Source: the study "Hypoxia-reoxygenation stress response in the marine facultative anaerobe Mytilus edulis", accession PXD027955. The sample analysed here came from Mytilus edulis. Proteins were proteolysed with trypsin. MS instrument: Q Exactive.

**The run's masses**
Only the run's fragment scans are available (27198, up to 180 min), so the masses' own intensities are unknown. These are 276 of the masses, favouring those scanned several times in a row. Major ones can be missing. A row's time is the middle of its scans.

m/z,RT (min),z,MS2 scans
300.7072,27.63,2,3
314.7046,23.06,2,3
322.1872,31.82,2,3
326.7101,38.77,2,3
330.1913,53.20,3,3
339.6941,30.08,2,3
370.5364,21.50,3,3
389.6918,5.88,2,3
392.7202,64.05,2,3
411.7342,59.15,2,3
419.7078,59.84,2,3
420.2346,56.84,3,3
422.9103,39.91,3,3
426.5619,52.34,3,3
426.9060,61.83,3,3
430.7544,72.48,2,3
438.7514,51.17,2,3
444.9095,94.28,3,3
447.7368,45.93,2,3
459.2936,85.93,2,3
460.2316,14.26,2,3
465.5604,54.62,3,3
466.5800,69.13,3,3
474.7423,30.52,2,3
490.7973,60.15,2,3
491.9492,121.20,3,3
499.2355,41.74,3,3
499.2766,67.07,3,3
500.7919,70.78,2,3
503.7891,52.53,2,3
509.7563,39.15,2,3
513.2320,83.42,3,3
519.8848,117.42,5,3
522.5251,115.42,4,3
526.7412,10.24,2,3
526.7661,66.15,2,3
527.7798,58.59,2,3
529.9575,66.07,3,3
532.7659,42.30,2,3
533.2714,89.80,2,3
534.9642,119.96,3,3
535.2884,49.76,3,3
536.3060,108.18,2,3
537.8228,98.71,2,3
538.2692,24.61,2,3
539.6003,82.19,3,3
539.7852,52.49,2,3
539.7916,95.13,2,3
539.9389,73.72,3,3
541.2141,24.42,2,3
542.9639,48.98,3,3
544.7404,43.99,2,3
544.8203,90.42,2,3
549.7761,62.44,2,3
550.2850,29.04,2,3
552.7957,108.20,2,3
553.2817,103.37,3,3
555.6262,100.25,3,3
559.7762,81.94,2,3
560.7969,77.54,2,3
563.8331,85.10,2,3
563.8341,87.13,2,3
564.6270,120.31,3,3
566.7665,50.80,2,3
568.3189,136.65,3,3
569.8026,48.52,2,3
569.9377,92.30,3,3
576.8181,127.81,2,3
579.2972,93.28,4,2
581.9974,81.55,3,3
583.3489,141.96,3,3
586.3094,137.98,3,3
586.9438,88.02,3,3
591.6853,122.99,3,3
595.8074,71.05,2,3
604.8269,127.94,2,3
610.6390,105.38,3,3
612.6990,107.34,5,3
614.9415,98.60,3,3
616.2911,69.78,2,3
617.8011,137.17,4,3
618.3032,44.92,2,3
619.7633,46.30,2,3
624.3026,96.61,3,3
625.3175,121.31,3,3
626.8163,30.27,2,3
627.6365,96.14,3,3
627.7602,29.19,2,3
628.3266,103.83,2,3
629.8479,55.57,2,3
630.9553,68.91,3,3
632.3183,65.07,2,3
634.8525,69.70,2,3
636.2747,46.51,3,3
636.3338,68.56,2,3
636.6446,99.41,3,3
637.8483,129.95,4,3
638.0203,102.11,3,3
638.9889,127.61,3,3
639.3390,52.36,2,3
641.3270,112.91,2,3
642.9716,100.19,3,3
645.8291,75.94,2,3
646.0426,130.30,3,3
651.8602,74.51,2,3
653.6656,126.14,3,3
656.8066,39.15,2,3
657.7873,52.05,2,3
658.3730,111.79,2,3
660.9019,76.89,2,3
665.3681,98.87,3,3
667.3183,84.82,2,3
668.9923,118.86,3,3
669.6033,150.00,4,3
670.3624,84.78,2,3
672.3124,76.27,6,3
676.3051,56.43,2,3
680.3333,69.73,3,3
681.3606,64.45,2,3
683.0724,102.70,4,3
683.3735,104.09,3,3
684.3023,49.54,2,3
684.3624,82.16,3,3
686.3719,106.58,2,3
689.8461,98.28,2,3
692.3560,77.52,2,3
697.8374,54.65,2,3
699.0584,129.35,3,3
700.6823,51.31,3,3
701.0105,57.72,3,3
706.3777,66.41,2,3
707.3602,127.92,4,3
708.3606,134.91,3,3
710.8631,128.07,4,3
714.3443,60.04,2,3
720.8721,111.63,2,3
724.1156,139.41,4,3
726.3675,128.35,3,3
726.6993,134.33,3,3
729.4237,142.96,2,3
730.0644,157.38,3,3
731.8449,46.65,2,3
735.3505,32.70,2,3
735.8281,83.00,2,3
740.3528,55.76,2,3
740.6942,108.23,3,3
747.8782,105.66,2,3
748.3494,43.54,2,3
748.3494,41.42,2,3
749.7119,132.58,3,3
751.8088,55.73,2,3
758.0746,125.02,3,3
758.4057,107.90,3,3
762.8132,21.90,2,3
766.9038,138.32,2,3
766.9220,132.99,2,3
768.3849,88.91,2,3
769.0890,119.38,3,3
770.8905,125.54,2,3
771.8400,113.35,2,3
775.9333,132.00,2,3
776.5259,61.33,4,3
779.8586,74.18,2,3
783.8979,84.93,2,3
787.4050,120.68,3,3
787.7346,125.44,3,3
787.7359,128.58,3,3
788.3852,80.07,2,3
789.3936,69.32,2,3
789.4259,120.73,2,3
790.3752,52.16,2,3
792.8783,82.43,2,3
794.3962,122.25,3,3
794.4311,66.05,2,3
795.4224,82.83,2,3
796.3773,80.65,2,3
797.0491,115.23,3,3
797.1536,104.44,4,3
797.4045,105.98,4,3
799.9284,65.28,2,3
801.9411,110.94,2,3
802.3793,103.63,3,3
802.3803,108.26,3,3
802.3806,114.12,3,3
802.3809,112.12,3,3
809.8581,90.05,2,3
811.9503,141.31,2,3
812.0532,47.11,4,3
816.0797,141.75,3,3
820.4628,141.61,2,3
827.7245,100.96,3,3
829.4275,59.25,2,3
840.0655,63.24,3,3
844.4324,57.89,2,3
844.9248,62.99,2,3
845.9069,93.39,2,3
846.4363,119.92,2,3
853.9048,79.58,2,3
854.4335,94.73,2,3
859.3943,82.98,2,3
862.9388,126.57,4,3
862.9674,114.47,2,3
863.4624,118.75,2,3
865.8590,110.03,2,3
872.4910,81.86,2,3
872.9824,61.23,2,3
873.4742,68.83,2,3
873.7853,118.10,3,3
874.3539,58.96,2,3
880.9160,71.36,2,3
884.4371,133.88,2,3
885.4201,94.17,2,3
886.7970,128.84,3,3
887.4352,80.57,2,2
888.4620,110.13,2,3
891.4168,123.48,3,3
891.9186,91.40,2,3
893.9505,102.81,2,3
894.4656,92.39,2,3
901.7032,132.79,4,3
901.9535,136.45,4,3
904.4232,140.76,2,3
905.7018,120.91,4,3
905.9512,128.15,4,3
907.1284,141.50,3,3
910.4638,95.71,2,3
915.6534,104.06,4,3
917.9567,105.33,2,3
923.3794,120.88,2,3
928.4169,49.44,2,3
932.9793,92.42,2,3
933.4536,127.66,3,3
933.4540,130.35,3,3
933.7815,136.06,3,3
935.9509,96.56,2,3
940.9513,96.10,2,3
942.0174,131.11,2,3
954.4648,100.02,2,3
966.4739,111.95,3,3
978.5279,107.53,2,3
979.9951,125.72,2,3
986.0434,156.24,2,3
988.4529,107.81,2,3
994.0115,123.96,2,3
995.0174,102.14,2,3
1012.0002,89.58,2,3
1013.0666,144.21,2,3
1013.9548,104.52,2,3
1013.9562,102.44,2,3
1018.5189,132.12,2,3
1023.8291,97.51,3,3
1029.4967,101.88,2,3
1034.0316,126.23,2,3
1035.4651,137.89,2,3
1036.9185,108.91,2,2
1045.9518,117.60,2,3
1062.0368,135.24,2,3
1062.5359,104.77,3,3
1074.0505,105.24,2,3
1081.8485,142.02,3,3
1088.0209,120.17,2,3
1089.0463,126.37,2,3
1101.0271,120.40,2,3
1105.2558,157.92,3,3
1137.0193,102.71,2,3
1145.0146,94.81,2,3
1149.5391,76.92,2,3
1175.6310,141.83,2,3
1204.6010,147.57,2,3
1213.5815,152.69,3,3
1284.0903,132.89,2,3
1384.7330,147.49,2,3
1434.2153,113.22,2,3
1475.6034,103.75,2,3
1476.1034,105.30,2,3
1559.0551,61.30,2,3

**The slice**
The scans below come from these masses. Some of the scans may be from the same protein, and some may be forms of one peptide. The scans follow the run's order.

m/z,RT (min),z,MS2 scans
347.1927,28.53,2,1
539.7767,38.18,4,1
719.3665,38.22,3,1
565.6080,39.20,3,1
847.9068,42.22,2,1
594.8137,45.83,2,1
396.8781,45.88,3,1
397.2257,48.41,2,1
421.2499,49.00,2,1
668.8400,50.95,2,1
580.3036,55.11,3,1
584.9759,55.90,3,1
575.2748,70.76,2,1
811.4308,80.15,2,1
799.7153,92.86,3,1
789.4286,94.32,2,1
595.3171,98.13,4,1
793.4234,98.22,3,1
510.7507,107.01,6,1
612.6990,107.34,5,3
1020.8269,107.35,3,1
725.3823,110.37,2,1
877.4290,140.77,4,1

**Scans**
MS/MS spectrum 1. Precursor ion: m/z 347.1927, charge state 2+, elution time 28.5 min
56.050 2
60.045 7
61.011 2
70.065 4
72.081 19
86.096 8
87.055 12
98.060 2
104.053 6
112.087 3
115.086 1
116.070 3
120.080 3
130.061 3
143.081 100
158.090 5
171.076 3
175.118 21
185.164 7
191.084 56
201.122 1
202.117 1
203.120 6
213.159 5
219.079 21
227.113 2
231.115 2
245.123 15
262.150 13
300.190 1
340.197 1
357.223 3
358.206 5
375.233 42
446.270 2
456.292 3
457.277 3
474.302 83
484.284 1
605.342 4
Top hit: not identified

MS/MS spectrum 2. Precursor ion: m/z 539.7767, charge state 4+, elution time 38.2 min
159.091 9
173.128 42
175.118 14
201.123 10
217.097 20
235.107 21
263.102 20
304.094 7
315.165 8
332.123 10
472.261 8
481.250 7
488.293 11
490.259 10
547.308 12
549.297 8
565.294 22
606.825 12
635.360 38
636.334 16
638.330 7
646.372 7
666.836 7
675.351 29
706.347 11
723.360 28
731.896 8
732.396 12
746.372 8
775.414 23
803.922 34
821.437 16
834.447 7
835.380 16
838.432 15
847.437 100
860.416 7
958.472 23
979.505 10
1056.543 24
Top hit: FDSISGSIHRPVHSSSSVTR, 99%
From: AnmK (MEDL_815, A0A8S3PPN7)
Fragment matches: y16(2+) 847.437; internal SI-CO 173.128; y15(2+) 803.922; y12(2+) 675.351; y7 723.360; y10 1056.543; y14(2+) 775.414; y16(3+) 565.294; a2 235.107; b2 263.102; y6 636.334; y16-H2O(2+) 838.432; y1 175.118; y11(2+) 606.825; y13(2+) M+1 732.396; internal SI 201.123; b3-H2O 332.123; y5 549.297; y13(2+) 731.896; y8 860.416; y12-NH3(2+) 666.836

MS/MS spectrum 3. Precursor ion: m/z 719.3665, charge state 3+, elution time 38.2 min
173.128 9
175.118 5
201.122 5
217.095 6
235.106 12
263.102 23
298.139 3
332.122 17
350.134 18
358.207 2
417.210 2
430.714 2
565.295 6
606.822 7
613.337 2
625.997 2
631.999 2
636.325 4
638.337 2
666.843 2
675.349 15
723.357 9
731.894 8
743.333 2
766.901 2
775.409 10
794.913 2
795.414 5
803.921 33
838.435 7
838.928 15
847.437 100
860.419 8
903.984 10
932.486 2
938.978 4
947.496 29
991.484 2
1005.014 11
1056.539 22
The same neutral mass as scan 2, in a different charge state and at about the same time. Shared peaks include that scan's y8, y10, y11(2+), y12(2+), y13(2+), y14(2+), y15(2+) and y16(2+).
Top hit: FDSISGSIHRPVHSSSSVTR, 99%
From: AnmK (MEDL_815, A0A8S3PPN7)
Fragment matches: y16(2+) 847.437; y15(2+) 803.921; y18(2+) 947.496; b2 263.102; y10 1056.539; b3 350.134; b3-H2O 332.122; y16-NH3(2+) 838.928; y12(2+) 675.349; a2 235.106; y19(2+) 1005.014; y17(2+) 903.984; y14(2+) 775.409; internal SI-CO 173.128; y7 723.357; y13(2+) 731.894; y8 860.419; y16-H2O(2+) 838.435; y11(2+) 606.822; y15-NH3(2+) 795.414; internal SI 201.122; y1 175.118; y6 636.325; y18-NH3(2+) 938.978; y15-H2O(2+) 794.913; b19(2+) 991.484; y3-NH3 358.207; y14-NH3(2+) 766.901; y8(2+) 430.714; y18(3+) 631.999; y12-NH3(2+) 666.843

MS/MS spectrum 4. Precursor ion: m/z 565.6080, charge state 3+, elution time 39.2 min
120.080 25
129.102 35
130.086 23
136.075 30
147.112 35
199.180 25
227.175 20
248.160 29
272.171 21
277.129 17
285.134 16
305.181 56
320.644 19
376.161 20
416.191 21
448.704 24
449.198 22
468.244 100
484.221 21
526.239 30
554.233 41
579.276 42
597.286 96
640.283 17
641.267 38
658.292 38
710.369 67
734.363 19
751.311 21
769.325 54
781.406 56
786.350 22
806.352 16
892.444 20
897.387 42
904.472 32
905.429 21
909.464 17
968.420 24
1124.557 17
Top hit: QGTFHSQQAIEYGTK, 99%
From: Succinate--CoA ligase [ADP/GDP-forming] subunit alpha, mitochondrial (MEDL_16659, A0A8S3R089)
Fragment matches: y4 468.244; y5 597.286; y6 710.369; y3 305.181; y7 781.406; b7-NH3 769.325; y5-H2O 579.276; b8-NH3 897.387; b5-NH3 554.233; b6-NH3 641.267; b6 658.292; y1-H2O 129.102; y1 147.112; imm Y 136.075; y2 248.160; imm F 120.080; b9-NH3 968.420; b8-H2O(2+) 448.704; y1-NH3 130.086; b7 786.350; b8-NH3(2+) 449.198; b9-H2O(2+) 484.221; b4-H2O 416.191; y8-NH3 892.444; b6-H2O(2+) 320.644; y10 1124.557; y8 909.464; b5-H2O(2+) 277.129; b6-H2O 640.283; internal FH 285.134

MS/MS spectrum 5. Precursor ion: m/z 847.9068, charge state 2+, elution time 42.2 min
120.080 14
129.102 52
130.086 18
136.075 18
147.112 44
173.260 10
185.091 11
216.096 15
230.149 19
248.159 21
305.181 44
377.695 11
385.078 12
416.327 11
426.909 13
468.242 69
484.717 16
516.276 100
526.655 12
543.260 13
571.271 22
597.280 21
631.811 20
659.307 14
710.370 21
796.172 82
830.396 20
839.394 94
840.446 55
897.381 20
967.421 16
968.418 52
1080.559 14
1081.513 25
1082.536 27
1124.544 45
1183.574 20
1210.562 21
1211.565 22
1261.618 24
Same neutral mass as scan 4, in a different charge state, but 3 min later. Recurring here: scan 4's y1, y2, y3, y4, y5, y6 and y10.
Top hit: QGTFHSQQAIEYGTK, 99%
From: Succinate--CoA ligase [ADP/GDP-forming] subunit alpha, mitochondrial (MEDL_16659, A0A8S3R089)
Fragment matches: parent-NH3(2+) 839.394; y4 468.242; y1-H2O 129.102; b9-NH3 968.418; y10 1124.544; y1 147.112; y3 305.181; b10-NH3 1081.513; y11 1261.618; b11-NH3 M+1 1211.565; b5 571.271; b11-NH3 1210.562; y5 597.280; y6 710.370; y2 248.159; b8-NH3 897.381; y2-H2O 230.149; y1-NH3 130.086; imm Y 136.075; b9-NH3(2+) 484.717; b9-H2O 967.421; internal SQ 216.096; imm F 120.080

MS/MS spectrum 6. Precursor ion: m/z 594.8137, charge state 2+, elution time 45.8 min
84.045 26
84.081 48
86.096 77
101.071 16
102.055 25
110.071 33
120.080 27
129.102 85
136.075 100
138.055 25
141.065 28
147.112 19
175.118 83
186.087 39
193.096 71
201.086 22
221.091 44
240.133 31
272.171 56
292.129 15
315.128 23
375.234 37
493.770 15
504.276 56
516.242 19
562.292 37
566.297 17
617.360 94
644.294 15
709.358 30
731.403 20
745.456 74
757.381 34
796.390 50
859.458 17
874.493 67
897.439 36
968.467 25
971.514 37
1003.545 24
Top hit: GGAEEKIESLR, 99%
From: Succinate--CoA ligase [ADP/GDP-forming] subunit alpha, mitochondrial (MEDL_16659, A0A8S3R089)
Fragment matches: y5 617.360; y1 175.118; imm L/I 86.096; y6 745.456; y7 874.493; y4 504.276; b8-H2O 796.390; imm K-NH3 84.081; b3 186.087; y3 375.234; imm E-H2O 84.045; imm E 102.055; y8 1003.545; b4 315.128; internal AE 201.086; y10(2+) 566.297

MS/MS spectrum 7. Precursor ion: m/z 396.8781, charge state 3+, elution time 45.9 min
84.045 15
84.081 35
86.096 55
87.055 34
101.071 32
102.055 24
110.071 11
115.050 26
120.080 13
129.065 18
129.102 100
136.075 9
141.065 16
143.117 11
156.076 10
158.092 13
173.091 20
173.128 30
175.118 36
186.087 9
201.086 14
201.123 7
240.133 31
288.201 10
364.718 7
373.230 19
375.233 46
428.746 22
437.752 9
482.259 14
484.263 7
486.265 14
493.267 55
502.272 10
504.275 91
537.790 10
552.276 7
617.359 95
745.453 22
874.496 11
The same neutral mass as scan 6, at another charge and at about the same time. Recurring here: scan 6's b3, y1, y3, y4, y5, y6 and y7.
Top hit: GGAEEKIESLR, 99%
From: Succinate--CoA ligase [ADP/GDP-forming] subunit alpha, mitochondrial (MEDL_16659, A0A8S3R089)
Fragment matches: y5 617.359; y4 504.275; imm L/I 86.096; y8-H2O(2+) 493.267; y3 375.233; y1 175.118; imm K-NH3 84.081; a2 87.055; internal GA-CO 101.071; internal SL-CO 173.128; b2 115.050; imm E 102.055; y6 745.453; y7-H2O(2+) 428.746; internal AE-CO 173.091; y6(2+) 373.230; internal GA 129.065; imm E-H2O 84.045; y4-H2O 486.265; internal AE 201.086; a3 158.092; y7 874.496; y8(2+) 502.272; y9(2+) 537.790; y2 288.201; y7(2+) 437.752; b3 186.087; y6-NH3(2+) 364.718; internal SL 201.123

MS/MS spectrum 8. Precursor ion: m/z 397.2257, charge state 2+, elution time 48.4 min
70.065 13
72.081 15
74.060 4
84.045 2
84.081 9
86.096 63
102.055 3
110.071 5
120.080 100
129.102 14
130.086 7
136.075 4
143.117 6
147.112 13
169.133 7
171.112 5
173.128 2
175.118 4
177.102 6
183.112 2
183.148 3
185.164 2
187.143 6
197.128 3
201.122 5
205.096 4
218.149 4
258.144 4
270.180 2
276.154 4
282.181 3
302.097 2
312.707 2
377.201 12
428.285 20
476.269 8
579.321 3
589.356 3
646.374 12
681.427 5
Top hit: FGIVTEK, 99%
From: Phosphoinositide phospholipase C (MEDL_26994, A0A8S3RXM7)
Fragment matches: imm F 120.080; imm L/I 86.096; imm V 72.081; y1-H2O 129.102; y1 147.112; y3 377.201; y6 646.374; imm K-NH3 84.081; y4 476.269; y1-NH3 130.086; internal GI-CO 143.117; a2 177.102; internal VT 201.122; internal GI 171.112; b2 205.096; y2-H2O 258.144; y2 276.154; imm T 74.060; imm E 102.055; y5 589.356; internal VT-CO 173.128; imm E-H2O 84.045; internal GIV 270.180; internal VT-H2O 183.112

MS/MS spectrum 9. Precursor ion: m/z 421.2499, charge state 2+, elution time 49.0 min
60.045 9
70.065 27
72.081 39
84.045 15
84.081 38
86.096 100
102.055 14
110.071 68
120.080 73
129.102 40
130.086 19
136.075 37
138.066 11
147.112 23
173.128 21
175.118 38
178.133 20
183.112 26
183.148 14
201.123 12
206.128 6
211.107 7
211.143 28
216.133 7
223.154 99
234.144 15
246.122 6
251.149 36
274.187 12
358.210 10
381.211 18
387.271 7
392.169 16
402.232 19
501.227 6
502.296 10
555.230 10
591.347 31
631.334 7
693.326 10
Top hit: HIPLFSK, 99%
From: Phosphoinositide phospholipase C (MEDL_26994, A0A8S3RXM7)
Fragment matches: imm L/I 86.096; a2 223.154; imm F 120.080; imm H 110.071; y1-H2O 129.102; imm K-NH3 84.081; b2 251.149; y5 591.347; internal IP 211.143; imm P 70.065; y1 147.112; y1-NH3 130.086; y3 381.211; y2 234.144; internal IP-CO 183.148; internal PLF 358.210; imm S 60.045; y2-H2O 216.133

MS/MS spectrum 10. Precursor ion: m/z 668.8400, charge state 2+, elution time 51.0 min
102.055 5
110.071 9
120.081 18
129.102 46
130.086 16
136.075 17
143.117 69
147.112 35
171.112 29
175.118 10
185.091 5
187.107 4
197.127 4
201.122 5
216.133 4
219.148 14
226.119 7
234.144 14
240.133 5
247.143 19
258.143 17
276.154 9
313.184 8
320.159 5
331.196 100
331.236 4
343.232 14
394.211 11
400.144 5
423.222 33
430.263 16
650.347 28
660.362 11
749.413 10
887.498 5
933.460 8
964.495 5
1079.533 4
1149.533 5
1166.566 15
Top hit: AVSDNTVGYVPSK, 99%
From: SH3 domain-containing protein (MEDL_35308, A0A8S3SPL3)
Fragment matches: y3 331.196; a2 143.117; y1-H2O 129.102; y1 147.112; b2 171.112; y6 650.347; imm Y 136.075; b3 258.143; y4 430.263; y1-NH3 130.086; y11 1166.566; y2 234.144; y7 749.413; y3-H2O 313.184; internal VGY 320.159; y11-NH3 1149.533; b3-H2O 240.133; internal TV 201.122; internal PS 185.091; internal VP 197.127; internal VS 187.107; y10 1079.533; y2-H2O 216.133

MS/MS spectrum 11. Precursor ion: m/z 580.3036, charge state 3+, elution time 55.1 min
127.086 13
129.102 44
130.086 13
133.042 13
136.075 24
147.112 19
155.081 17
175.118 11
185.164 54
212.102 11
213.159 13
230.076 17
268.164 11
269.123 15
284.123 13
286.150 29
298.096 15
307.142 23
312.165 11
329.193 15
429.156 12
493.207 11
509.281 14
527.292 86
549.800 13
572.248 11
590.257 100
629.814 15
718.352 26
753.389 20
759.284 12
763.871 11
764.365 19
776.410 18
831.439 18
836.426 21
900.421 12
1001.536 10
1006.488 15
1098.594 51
Top hit: LVGPNC[Carbamidomethyl]PGIIKPGEC[Carbamidomethyl]K, 99%
From: Succinate--CoA ligase [ADP/GDP-forming] subunit alpha, mitochondrial (MEDL_16659, A0A8S3R089)
Fragment matches: y5 590.257; a2 185.164; y10 1098.594; y1-H2O 129.102; y6 718.352; y2 307.142; y1 147.112; y7 831.439; internal GP 155.081; y11(2+) 629.814; internal GPN 269.123; internal GP-CO 127.086; b2 213.159; imm C(cam) 133.042; y10(2+) 549.800; y1-NH3 130.086; internal PGE 284.123; internal GPNC[Carbamidomethyl] 429.156; y5-H2O 572.248; y14(2+) 763.871; y4 493.207; internal PGI 268.164; internal PN 212.102; y9 1001.536

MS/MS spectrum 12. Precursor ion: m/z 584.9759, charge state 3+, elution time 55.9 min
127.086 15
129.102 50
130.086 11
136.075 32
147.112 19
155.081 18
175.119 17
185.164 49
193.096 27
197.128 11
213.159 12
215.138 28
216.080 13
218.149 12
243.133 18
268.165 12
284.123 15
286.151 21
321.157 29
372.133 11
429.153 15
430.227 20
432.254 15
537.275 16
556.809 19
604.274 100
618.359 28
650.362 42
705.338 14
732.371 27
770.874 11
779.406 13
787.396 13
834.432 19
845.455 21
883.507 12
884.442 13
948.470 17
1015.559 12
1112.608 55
Compared with scan 11, the neutral mass is about 14.02 Da heavier. Recurring here: that scan's b2 and y1. Shifted by that mass: that scan's y2 to 321.157, y5 to 604.274, y6 to 732.371, y7 to 845.455, y9 to 1015.559.
Top hit: LVGPNC[Carbamidomethyl]PGIIKPGEC[Propionamide]K, 75% or none of these, 25%
From: Succinate--CoA ligase [ADP/GDP-forming] subunit alpha, mitochondrial (MEDL_16659, A0A8S3R089), if the peptide is right
Fragment matches: y5 604.274; y10 1112.608; y1-H2O 129.102; a2 185.164; y2 321.157; y6 732.371; y7 845.455; y10(2+) 556.809; y1 147.112; internal GP 155.081; internal PGE 284.123; internal GPNC[Carbamidomethyl] 429.153; internal GP-CO 127.086; y9 1015.559; b2 213.159; internal PGI 268.165; y1-NH3 130.086; internal PNC[Carbamidomethyl] 372.133; y14(2+) 770.874

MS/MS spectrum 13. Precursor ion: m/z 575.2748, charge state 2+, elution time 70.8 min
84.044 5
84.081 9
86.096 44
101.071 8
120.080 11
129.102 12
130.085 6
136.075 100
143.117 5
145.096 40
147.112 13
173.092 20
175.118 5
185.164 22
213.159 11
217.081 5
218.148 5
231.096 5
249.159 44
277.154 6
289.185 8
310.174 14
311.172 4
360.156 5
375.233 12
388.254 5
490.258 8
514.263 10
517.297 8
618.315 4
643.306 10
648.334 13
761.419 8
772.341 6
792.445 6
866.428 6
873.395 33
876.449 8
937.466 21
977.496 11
Top hit: YLTEEGFYK, 99%
From: Dolichyl-diphosphooligosaccharide--protein glycosyltransferase subunit STT3A (MEDL_68495, A0A8S3VH14)
Fragment matches: imm Y 136.075; a2 249.159; imm L/I 86.096; y7 873.395; y2 310.174; y1 147.112; y1-H2O 129.102; imm F 120.080; y4 514.263; y5 643.306; imm K-NH3 84.081; y6 772.341; y1-NH3 130.085; b2 277.154; internal TE 231.096; imm E-H2O 84.044
Likely also present: TATDLMEVAAK (2+, m/z 575.29): b2 173.092; y2 218.148; y3 289.185; y4 388.254; y5 517.297; y6 648.334; y7 761.419; y8 876.449; y9 977.496

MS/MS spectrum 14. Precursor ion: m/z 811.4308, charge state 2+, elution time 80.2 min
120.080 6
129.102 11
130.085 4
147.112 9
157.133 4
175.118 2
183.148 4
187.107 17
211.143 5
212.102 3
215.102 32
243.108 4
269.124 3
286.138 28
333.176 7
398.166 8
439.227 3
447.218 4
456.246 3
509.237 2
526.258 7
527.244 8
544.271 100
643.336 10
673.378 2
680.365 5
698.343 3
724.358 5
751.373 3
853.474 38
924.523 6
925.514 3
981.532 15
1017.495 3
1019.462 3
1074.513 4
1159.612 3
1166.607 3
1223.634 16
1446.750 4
Top hit: DVALGGQGAPLVPNGEK, 99%
From: AnmK (MEDL_815, A0A8S3PPN7)
Fragment matches: y5 544.271; y8 853.474; b2 215.102; b3 286.138; a2 187.107; y13 1223.634; y10 981.532; y1-H2O 129.102; y6 643.336; y1 147.112; y5-NH3 527.244; internal PNGE 398.166; y5-H2O 526.258; y3 333.176; internal PL 211.143; internal PL-CO 183.148; y4 447.218; y1-NH3 130.085; internal GGQ 243.108; y12 1166.607; b5 456.246; b8 698.343; internal PN 212.102; internal PNG 269.124; b9-H2O 751.373

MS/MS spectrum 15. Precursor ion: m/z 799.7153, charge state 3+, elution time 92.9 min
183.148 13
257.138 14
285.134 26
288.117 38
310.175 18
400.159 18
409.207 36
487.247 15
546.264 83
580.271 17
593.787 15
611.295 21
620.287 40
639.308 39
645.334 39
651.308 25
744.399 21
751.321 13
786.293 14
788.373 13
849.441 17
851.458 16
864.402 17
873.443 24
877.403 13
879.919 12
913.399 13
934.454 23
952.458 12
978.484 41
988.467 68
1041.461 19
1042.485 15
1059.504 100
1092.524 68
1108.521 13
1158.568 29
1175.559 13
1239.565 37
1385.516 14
Top hit: SAELTHPIENM[Oxidation]VADEVVHFDK, 99%
From: Heavy metal-binding protein HIP (MEDL_16666, A0A8S3R300)
Fragment matches: y9 1059.504; y4 546.264; y8 988.467; b10 1092.524; b9 978.484; b11(2+) 620.287; b6 639.308; y5 645.334; b3 288.117; b11 1239.565; y3 409.207; y10 1158.568; internal HF 285.134; y7 873.443; y6 744.399; internal HFD 400.159; b8 849.441; y9-NH3 1042.485; internal HF-CO 257.138; b11-CH4SO 1175.559; y15(2+) 879.919

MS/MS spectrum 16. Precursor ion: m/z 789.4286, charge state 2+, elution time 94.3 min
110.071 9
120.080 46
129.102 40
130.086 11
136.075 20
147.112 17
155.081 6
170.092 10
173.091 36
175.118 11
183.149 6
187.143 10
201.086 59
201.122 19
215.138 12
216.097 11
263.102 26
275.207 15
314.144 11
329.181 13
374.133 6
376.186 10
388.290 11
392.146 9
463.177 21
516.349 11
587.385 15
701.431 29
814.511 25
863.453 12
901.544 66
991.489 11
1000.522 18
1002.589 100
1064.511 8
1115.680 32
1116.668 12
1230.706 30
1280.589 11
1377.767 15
Top hit: AEFDLTSLNAQLKK, 99%
From: Heavy metal-binding protein HIP (MEDL_16666, A0A8S3R300)
Fragment matches: y9 1002.589; y8 901.544; b2 201.086; imm F 120.080; y1-H2O 129.102; a2 173.091; y10 1115.680; y11 1230.706; y6 701.431; internal FD 263.102; y7 814.511; b4 463.177; internal SL 201.122; y1 147.112; y12 1377.767; y5 587.385; y2 275.207; internal LT 215.138; y4 516.349; y3 388.290; y1-NH3 130.086; internal NAQ 314.144; internal FDL 376.186; internal LT-CO 187.143; internal EFD 392.146; internal EFD-H2O 374.133

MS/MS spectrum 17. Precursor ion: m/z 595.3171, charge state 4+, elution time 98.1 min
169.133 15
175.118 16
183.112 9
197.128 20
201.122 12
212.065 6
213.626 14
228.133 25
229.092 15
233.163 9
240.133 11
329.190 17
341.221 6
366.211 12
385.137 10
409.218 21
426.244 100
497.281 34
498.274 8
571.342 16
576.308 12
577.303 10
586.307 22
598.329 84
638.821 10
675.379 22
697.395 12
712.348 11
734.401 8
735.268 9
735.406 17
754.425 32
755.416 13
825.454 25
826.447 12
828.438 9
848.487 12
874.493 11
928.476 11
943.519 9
Top hit: NNNSGPNAKPVISFIAGVTAPPGR, 90%
From: Succinate--CoA ligase [ADP/GDP-forming] subunit alpha, mitochondrial (MEDL_16659, A0A8S3R089)
Fragment matches: y4 426.244; y6 598.329; y5 497.281; internal AGV 228.133; y9 825.454; y4-NH3 409.218; internal PV 197.128; y3 329.190; y1 175.118; internal PV-CO 169.133; b2 229.092; y4(2+) 213.626; y7 697.395; internal IS 201.122; b14-NH3(2+) 712.348; b13-NH3(2+) 638.821; internal IS-H2O 183.112; b2-NH3 212.065

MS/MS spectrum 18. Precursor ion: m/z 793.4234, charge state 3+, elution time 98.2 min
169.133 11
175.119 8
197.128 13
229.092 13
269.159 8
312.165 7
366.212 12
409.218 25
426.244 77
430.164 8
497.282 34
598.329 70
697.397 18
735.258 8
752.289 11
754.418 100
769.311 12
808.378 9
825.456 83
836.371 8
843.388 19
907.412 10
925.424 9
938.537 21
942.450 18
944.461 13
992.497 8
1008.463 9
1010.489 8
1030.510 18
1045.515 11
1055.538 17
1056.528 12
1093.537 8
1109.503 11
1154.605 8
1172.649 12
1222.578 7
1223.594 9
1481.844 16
Same neutral mass as scan 17, in a different charge state and at about the same time. Recurring here: that scan's b2, y1, y4, y5, y6, y7 and y9.
Top hit: NNNSGPNAKPVISFIAGVTAPPGR, 99%
From: Succinate--CoA ligase [ADP/GDP-forming] subunit alpha, mitochondrial (MEDL_16659, A0A8S3R089)
Fragment matches: y8 754.418; y9 825.456; y4 426.244; y6 598.329; y5 497.282; y4-NH3 409.218; y10 938.537; y7 697.397; y15 1481.844; internal PV 197.128; b2 229.092; y12 1172.649; internal PV-CO 169.133; b8-NH3 752.289; b4 430.164; b11 1093.537; y1 175.119; y3-NH3 312.165

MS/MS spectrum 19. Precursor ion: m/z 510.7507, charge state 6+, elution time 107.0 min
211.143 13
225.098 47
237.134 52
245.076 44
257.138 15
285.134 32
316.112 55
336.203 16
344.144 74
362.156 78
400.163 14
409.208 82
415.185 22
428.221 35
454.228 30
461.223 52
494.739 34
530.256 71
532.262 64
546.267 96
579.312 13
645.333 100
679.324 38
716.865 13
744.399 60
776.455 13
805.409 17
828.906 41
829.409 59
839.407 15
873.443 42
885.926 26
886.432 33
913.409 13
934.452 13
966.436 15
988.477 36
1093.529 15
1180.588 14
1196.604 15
Relative to scan 15, this peptide measures about 662.34 Da heavier. The peaks in common include scan 15's y3, y4, y5, y6, y7 and y8.
Top hit: SHHVAFSAELTHPIENMVADEVVHFDK, 99%
From: Heavy metal-binding protein HIP (MEDL_16666, A0A8S3R300)
Fragment matches: y5 645.333; y4 546.267; y3 409.208; b3 362.156; b3-H2O 344.144; y9(2+) 530.256; b5 532.262; y6 744.399; b15(2+) M+1 829.409; internal ADE 316.112; b4 461.223; internal HV 237.134; b2 225.098; internal DE 245.076; y7 873.443; b15(2+) 828.906; b6 679.324; y8 988.477; y7-H2O(2+) 428.221; y8(2+) 494.739; b16(2+) M+1 886.432; internal HF 285.134; internal PIEN 454.228; b16(2+) 885.926; internal VVH 336.203; b9 966.436; internal HF-CO 257.138; internal PI 211.143

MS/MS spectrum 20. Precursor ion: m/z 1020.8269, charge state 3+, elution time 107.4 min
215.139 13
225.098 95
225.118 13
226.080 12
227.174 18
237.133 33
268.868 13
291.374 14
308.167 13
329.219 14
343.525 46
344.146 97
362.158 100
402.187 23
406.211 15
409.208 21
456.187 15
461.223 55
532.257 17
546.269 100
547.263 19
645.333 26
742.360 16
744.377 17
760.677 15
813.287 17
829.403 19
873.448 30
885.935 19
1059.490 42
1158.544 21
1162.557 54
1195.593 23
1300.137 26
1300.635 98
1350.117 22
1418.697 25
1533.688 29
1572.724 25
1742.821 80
Top hit: SHHVAFSAELTHPIENMVADEVVHFDK with an M+1 precursor, 90%
From: Heavy metal-binding protein HIP (MEDL_16666, A0A8S3R300)
Fragment matches: b3 362.158; y4 546.269; y23(2+) M+1 1300.635; b3-H2O 344.146; b2 225.098; y15 1742.821; b4 461.223; b11-H2O 1162.557; y9 1059.490; internal HV 237.133; y7 873.448; y23(2+) 1300.137; y5 645.333; y3 409.208; b21(2+) 1158.544; b16(2+) 885.935; b5 532.257; internal LT 215.139

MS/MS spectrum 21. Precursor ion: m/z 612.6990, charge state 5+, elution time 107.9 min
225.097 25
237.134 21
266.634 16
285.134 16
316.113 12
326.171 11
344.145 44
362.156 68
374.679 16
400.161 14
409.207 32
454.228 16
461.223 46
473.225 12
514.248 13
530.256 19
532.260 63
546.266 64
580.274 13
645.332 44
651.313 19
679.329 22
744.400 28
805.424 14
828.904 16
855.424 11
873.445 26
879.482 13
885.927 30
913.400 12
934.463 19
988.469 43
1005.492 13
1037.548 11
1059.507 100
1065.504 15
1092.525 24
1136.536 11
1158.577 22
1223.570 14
Same neutral mass as scan 19, at another charge. Recurring here: that scan's b16(2+), y3, y4, y5, y6, y7, y8 and y9(2+).
Top hit: SHHVAFSAELTHPIENMVADEVVHFDK, 99%
From: Heavy metal-binding protein HIP (MEDL_16666, A0A8S3R300)
Fragment matches: y9 1059.507; b3 362.156; y4 546.266; b5 532.260; b4 461.223; y5 645.332; b3-H2O 344.145; y8 988.469; y3 409.207; b16(2+) 885.927; y6 744.400; y7 873.445; b2 225.097; b6 679.329; y10 1158.577; internal HV 237.134; y9(2+) 530.256; b5(2+) 266.634; internal PIEN 454.228; b7-H2O(2+) 374.679; internal HF 285.134; b15(2+) 828.904; internal HFD 400.161; b5-H2O 514.248; internal ADE 316.113

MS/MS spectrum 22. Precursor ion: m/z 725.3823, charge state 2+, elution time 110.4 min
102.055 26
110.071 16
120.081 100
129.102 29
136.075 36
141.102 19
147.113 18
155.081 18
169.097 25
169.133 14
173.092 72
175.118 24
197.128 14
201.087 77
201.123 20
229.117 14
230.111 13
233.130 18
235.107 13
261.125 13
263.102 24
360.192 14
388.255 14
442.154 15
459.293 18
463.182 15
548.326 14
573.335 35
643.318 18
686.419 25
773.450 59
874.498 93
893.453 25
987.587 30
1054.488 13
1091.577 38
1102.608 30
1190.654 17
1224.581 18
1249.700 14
Against scan 16, the neutral mass is about 128.09 Da lighter. Shared peaks include that scan's b2, b4 and y1. Shifted by that mass: that scan's y4 to 388.255 (y3 here), y5 to 459.293 (y4 here), y6 to 573.335 (y5 here), y7 to 686.419 (y6 here), y8 to 773.450 (y7 here).
Top hit: AEFDLTSLNAQLK, 99%
From: Heavy metal-binding protein HIP (MEDL_16666, A0A8S3R300)
Fragment matches: imm F 120.081; y8 874.498; b2 201.087; a2 173.092; y7 773.450; y5 573.335; y9 987.587; y10 1102.608; y1-H2O 129.102; imm E 102.055; y6 686.419; internal FD 263.102; internal SL 201.123; y1 147.113; y4 459.293; b4 463.182; y3 388.255; internal DL 229.117; internal FD-CO 235.107

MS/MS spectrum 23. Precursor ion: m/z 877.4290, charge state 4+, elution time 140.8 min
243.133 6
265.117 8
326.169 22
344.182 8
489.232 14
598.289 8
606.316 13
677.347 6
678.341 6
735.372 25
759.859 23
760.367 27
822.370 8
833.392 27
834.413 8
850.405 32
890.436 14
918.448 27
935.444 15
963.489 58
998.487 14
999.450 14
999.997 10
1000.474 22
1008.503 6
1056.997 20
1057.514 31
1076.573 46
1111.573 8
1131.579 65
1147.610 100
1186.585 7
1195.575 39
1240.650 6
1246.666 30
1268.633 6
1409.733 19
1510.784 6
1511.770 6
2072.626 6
Top hit: LVIYDHDRYLDDFIGYNVVPVLSM[Oxidation]QEGYR with an M+1 precursor, 80% or LVIYDHDRYLDDFIGYN[Deamidated]VVPVLSM[Oxidation]QEGYR, 5%
The 1 Da shift has two readings: isotope or deamidation.
From: Phosphoinositide phospholipase C (MEDL_26994, A0A8S3RXM7)
Fragment matches under the best match: y10-CH4SO 1131.579; y10 1195.575; b12(2+) M+1 760.367; b13(2+) 833.392; b15(2+) 918.448; b12(2+) 759.859; b17(2+) 1056.997; y8 999.450; y7-CH4SO 822.370; y10(2+) 598.289

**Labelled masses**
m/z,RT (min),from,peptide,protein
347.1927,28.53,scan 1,unassigned,-
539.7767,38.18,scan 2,FDSISGSIHRPVHSSSSVTR,AnmK (A0A8S3PPN7)
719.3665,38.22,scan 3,FDSISGSIHRPVHSSSSVTR,AnmK (A0A8S3PPN7)
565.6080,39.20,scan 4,QGTFHSQQAIEYGTK,"Succinate--CoA ligase [ADP/GDP-forming] subunit alpha, mitochondrial (A0A8S3R089)"
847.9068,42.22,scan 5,QGTFHSQQAIEYGTK,"Succinate--CoA ligase [ADP/GDP-forming] subunit alpha, mitochondrial (A0A8S3R089)"
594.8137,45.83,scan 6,GGAEEKIESLR,"Succinate--CoA ligase [ADP/GDP-forming] subunit alpha, mitochondrial (A0A8S3R089)"
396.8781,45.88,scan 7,GGAEEKIESLR,"Succinate--CoA ligase [ADP/GDP-forming] subunit alpha, mitochondrial (A0A8S3R089)"
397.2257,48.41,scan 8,FGIVTEK,Phosphoinositide phospholipase C (A0A8S3RXM7)
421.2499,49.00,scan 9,HIPLFSK,Phosphoinositide phospholipase C (A0A8S3RXM7)
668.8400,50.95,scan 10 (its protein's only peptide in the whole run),AVSDNTVGYVPSK,SH3 domain-containing protein (A0A8S3SPL3) (rests on one peptide)
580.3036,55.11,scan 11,LVGPNC[Carbamidomethyl]PGIIKPGEC[Carbamidomethyl]K,"Succinate--CoA ligase [ADP/GDP-forming] subunit alpha, mitochondrial (A0A8S3R089)"
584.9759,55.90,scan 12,LVGPNC[Carbamidomethyl]PGIIKPGEC[Propionamide]K (uncertain),"Succinate--CoA ligase [ADP/GDP-forming] subunit alpha, mitochondrial (A0A8S3R089), if the peptide is right"
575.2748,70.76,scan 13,YLTEEGFYK,Dolichyl-diphosphooligosaccharide--protein glycosyltransferase subunit STT3A (A0A8S3VH14)
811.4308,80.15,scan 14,DVALGGQGAPLVPNGEK,AnmK (A0A8S3PPN7)
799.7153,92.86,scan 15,SAELTHPIENM[Oxidation]VADEVVHFDK,Heavy metal-binding protein HIP (A0A8S3R300)
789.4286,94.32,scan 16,AEFDLTSLNAQLKK,Heavy metal-binding protein HIP (A0A8S3R300)
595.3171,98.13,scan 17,NNNSGPNAKPVISFIAGVTAPPGR,"Succinate--CoA ligase [ADP/GDP-forming] subunit alpha, mitochondrial (A0A8S3R089)"
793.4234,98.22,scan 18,NNNSGPNAKPVISFIAGVTAPPGR,"Succinate--CoA ligase [ADP/GDP-forming] subunit alpha, mitochondrial (A0A8S3R089)"
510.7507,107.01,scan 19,SHHVAFSAELTHPIENMVADEVVHFDK,Heavy metal-binding protein HIP (A0A8S3R300)
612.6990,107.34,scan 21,SHHVAFSAELTHPIENMVADEVVHFDK,Heavy metal-binding protein HIP (A0A8S3R300)
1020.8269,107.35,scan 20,SHHVAFSAELTHPIENMVADEVVHFDK with an M+1 precursor,Heavy metal-binding protein HIP (A0A8S3R300)
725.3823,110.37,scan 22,AEFDLTSLNAQLK,Heavy metal-binding protein HIP (A0A8S3R300)
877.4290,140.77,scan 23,LVIYDHDRYLDDFIGYNVVPVLSM[Oxidation]QEGYR with an M+1 precursor (uncertain),Phosphoinositide phospholipase C (A0A8S3RXM7)

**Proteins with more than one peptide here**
- Scans 2, 3 and 14: 2 peptides of AnmK (MEDL_815, A0A8S3PPN7). These scans cover residues 136-152 and 360-379 of its 401 residues.
- Scans 4, 5, 6, 7, 11, 17 and 18: 4 peptides of Succinate--CoA ligase [ADP/GDP-forming] subunit alpha, mitochondrial (MEDL_16659, A0A8S3R089). These scans cover residues 47-61, 147-162, 252-275 and 289-299 of its 325 residues. Scan 12 may belong here too.
- Scans 8, 9 and 23: 3 peptides of Phosphoinositide phospholipase C (MEDL_26994, A0A8S3RXM7). These scans cover residues 459-465 and 546-581 of its 601 residues.
- Scans 15, 16, 19, 20, 21 and 22: 4 peptides of Heavy metal-binding protein HIP (MEDL_16666, A0A8S3R300). These scans cover residues 48-61 and 100-126 of its 485 residues.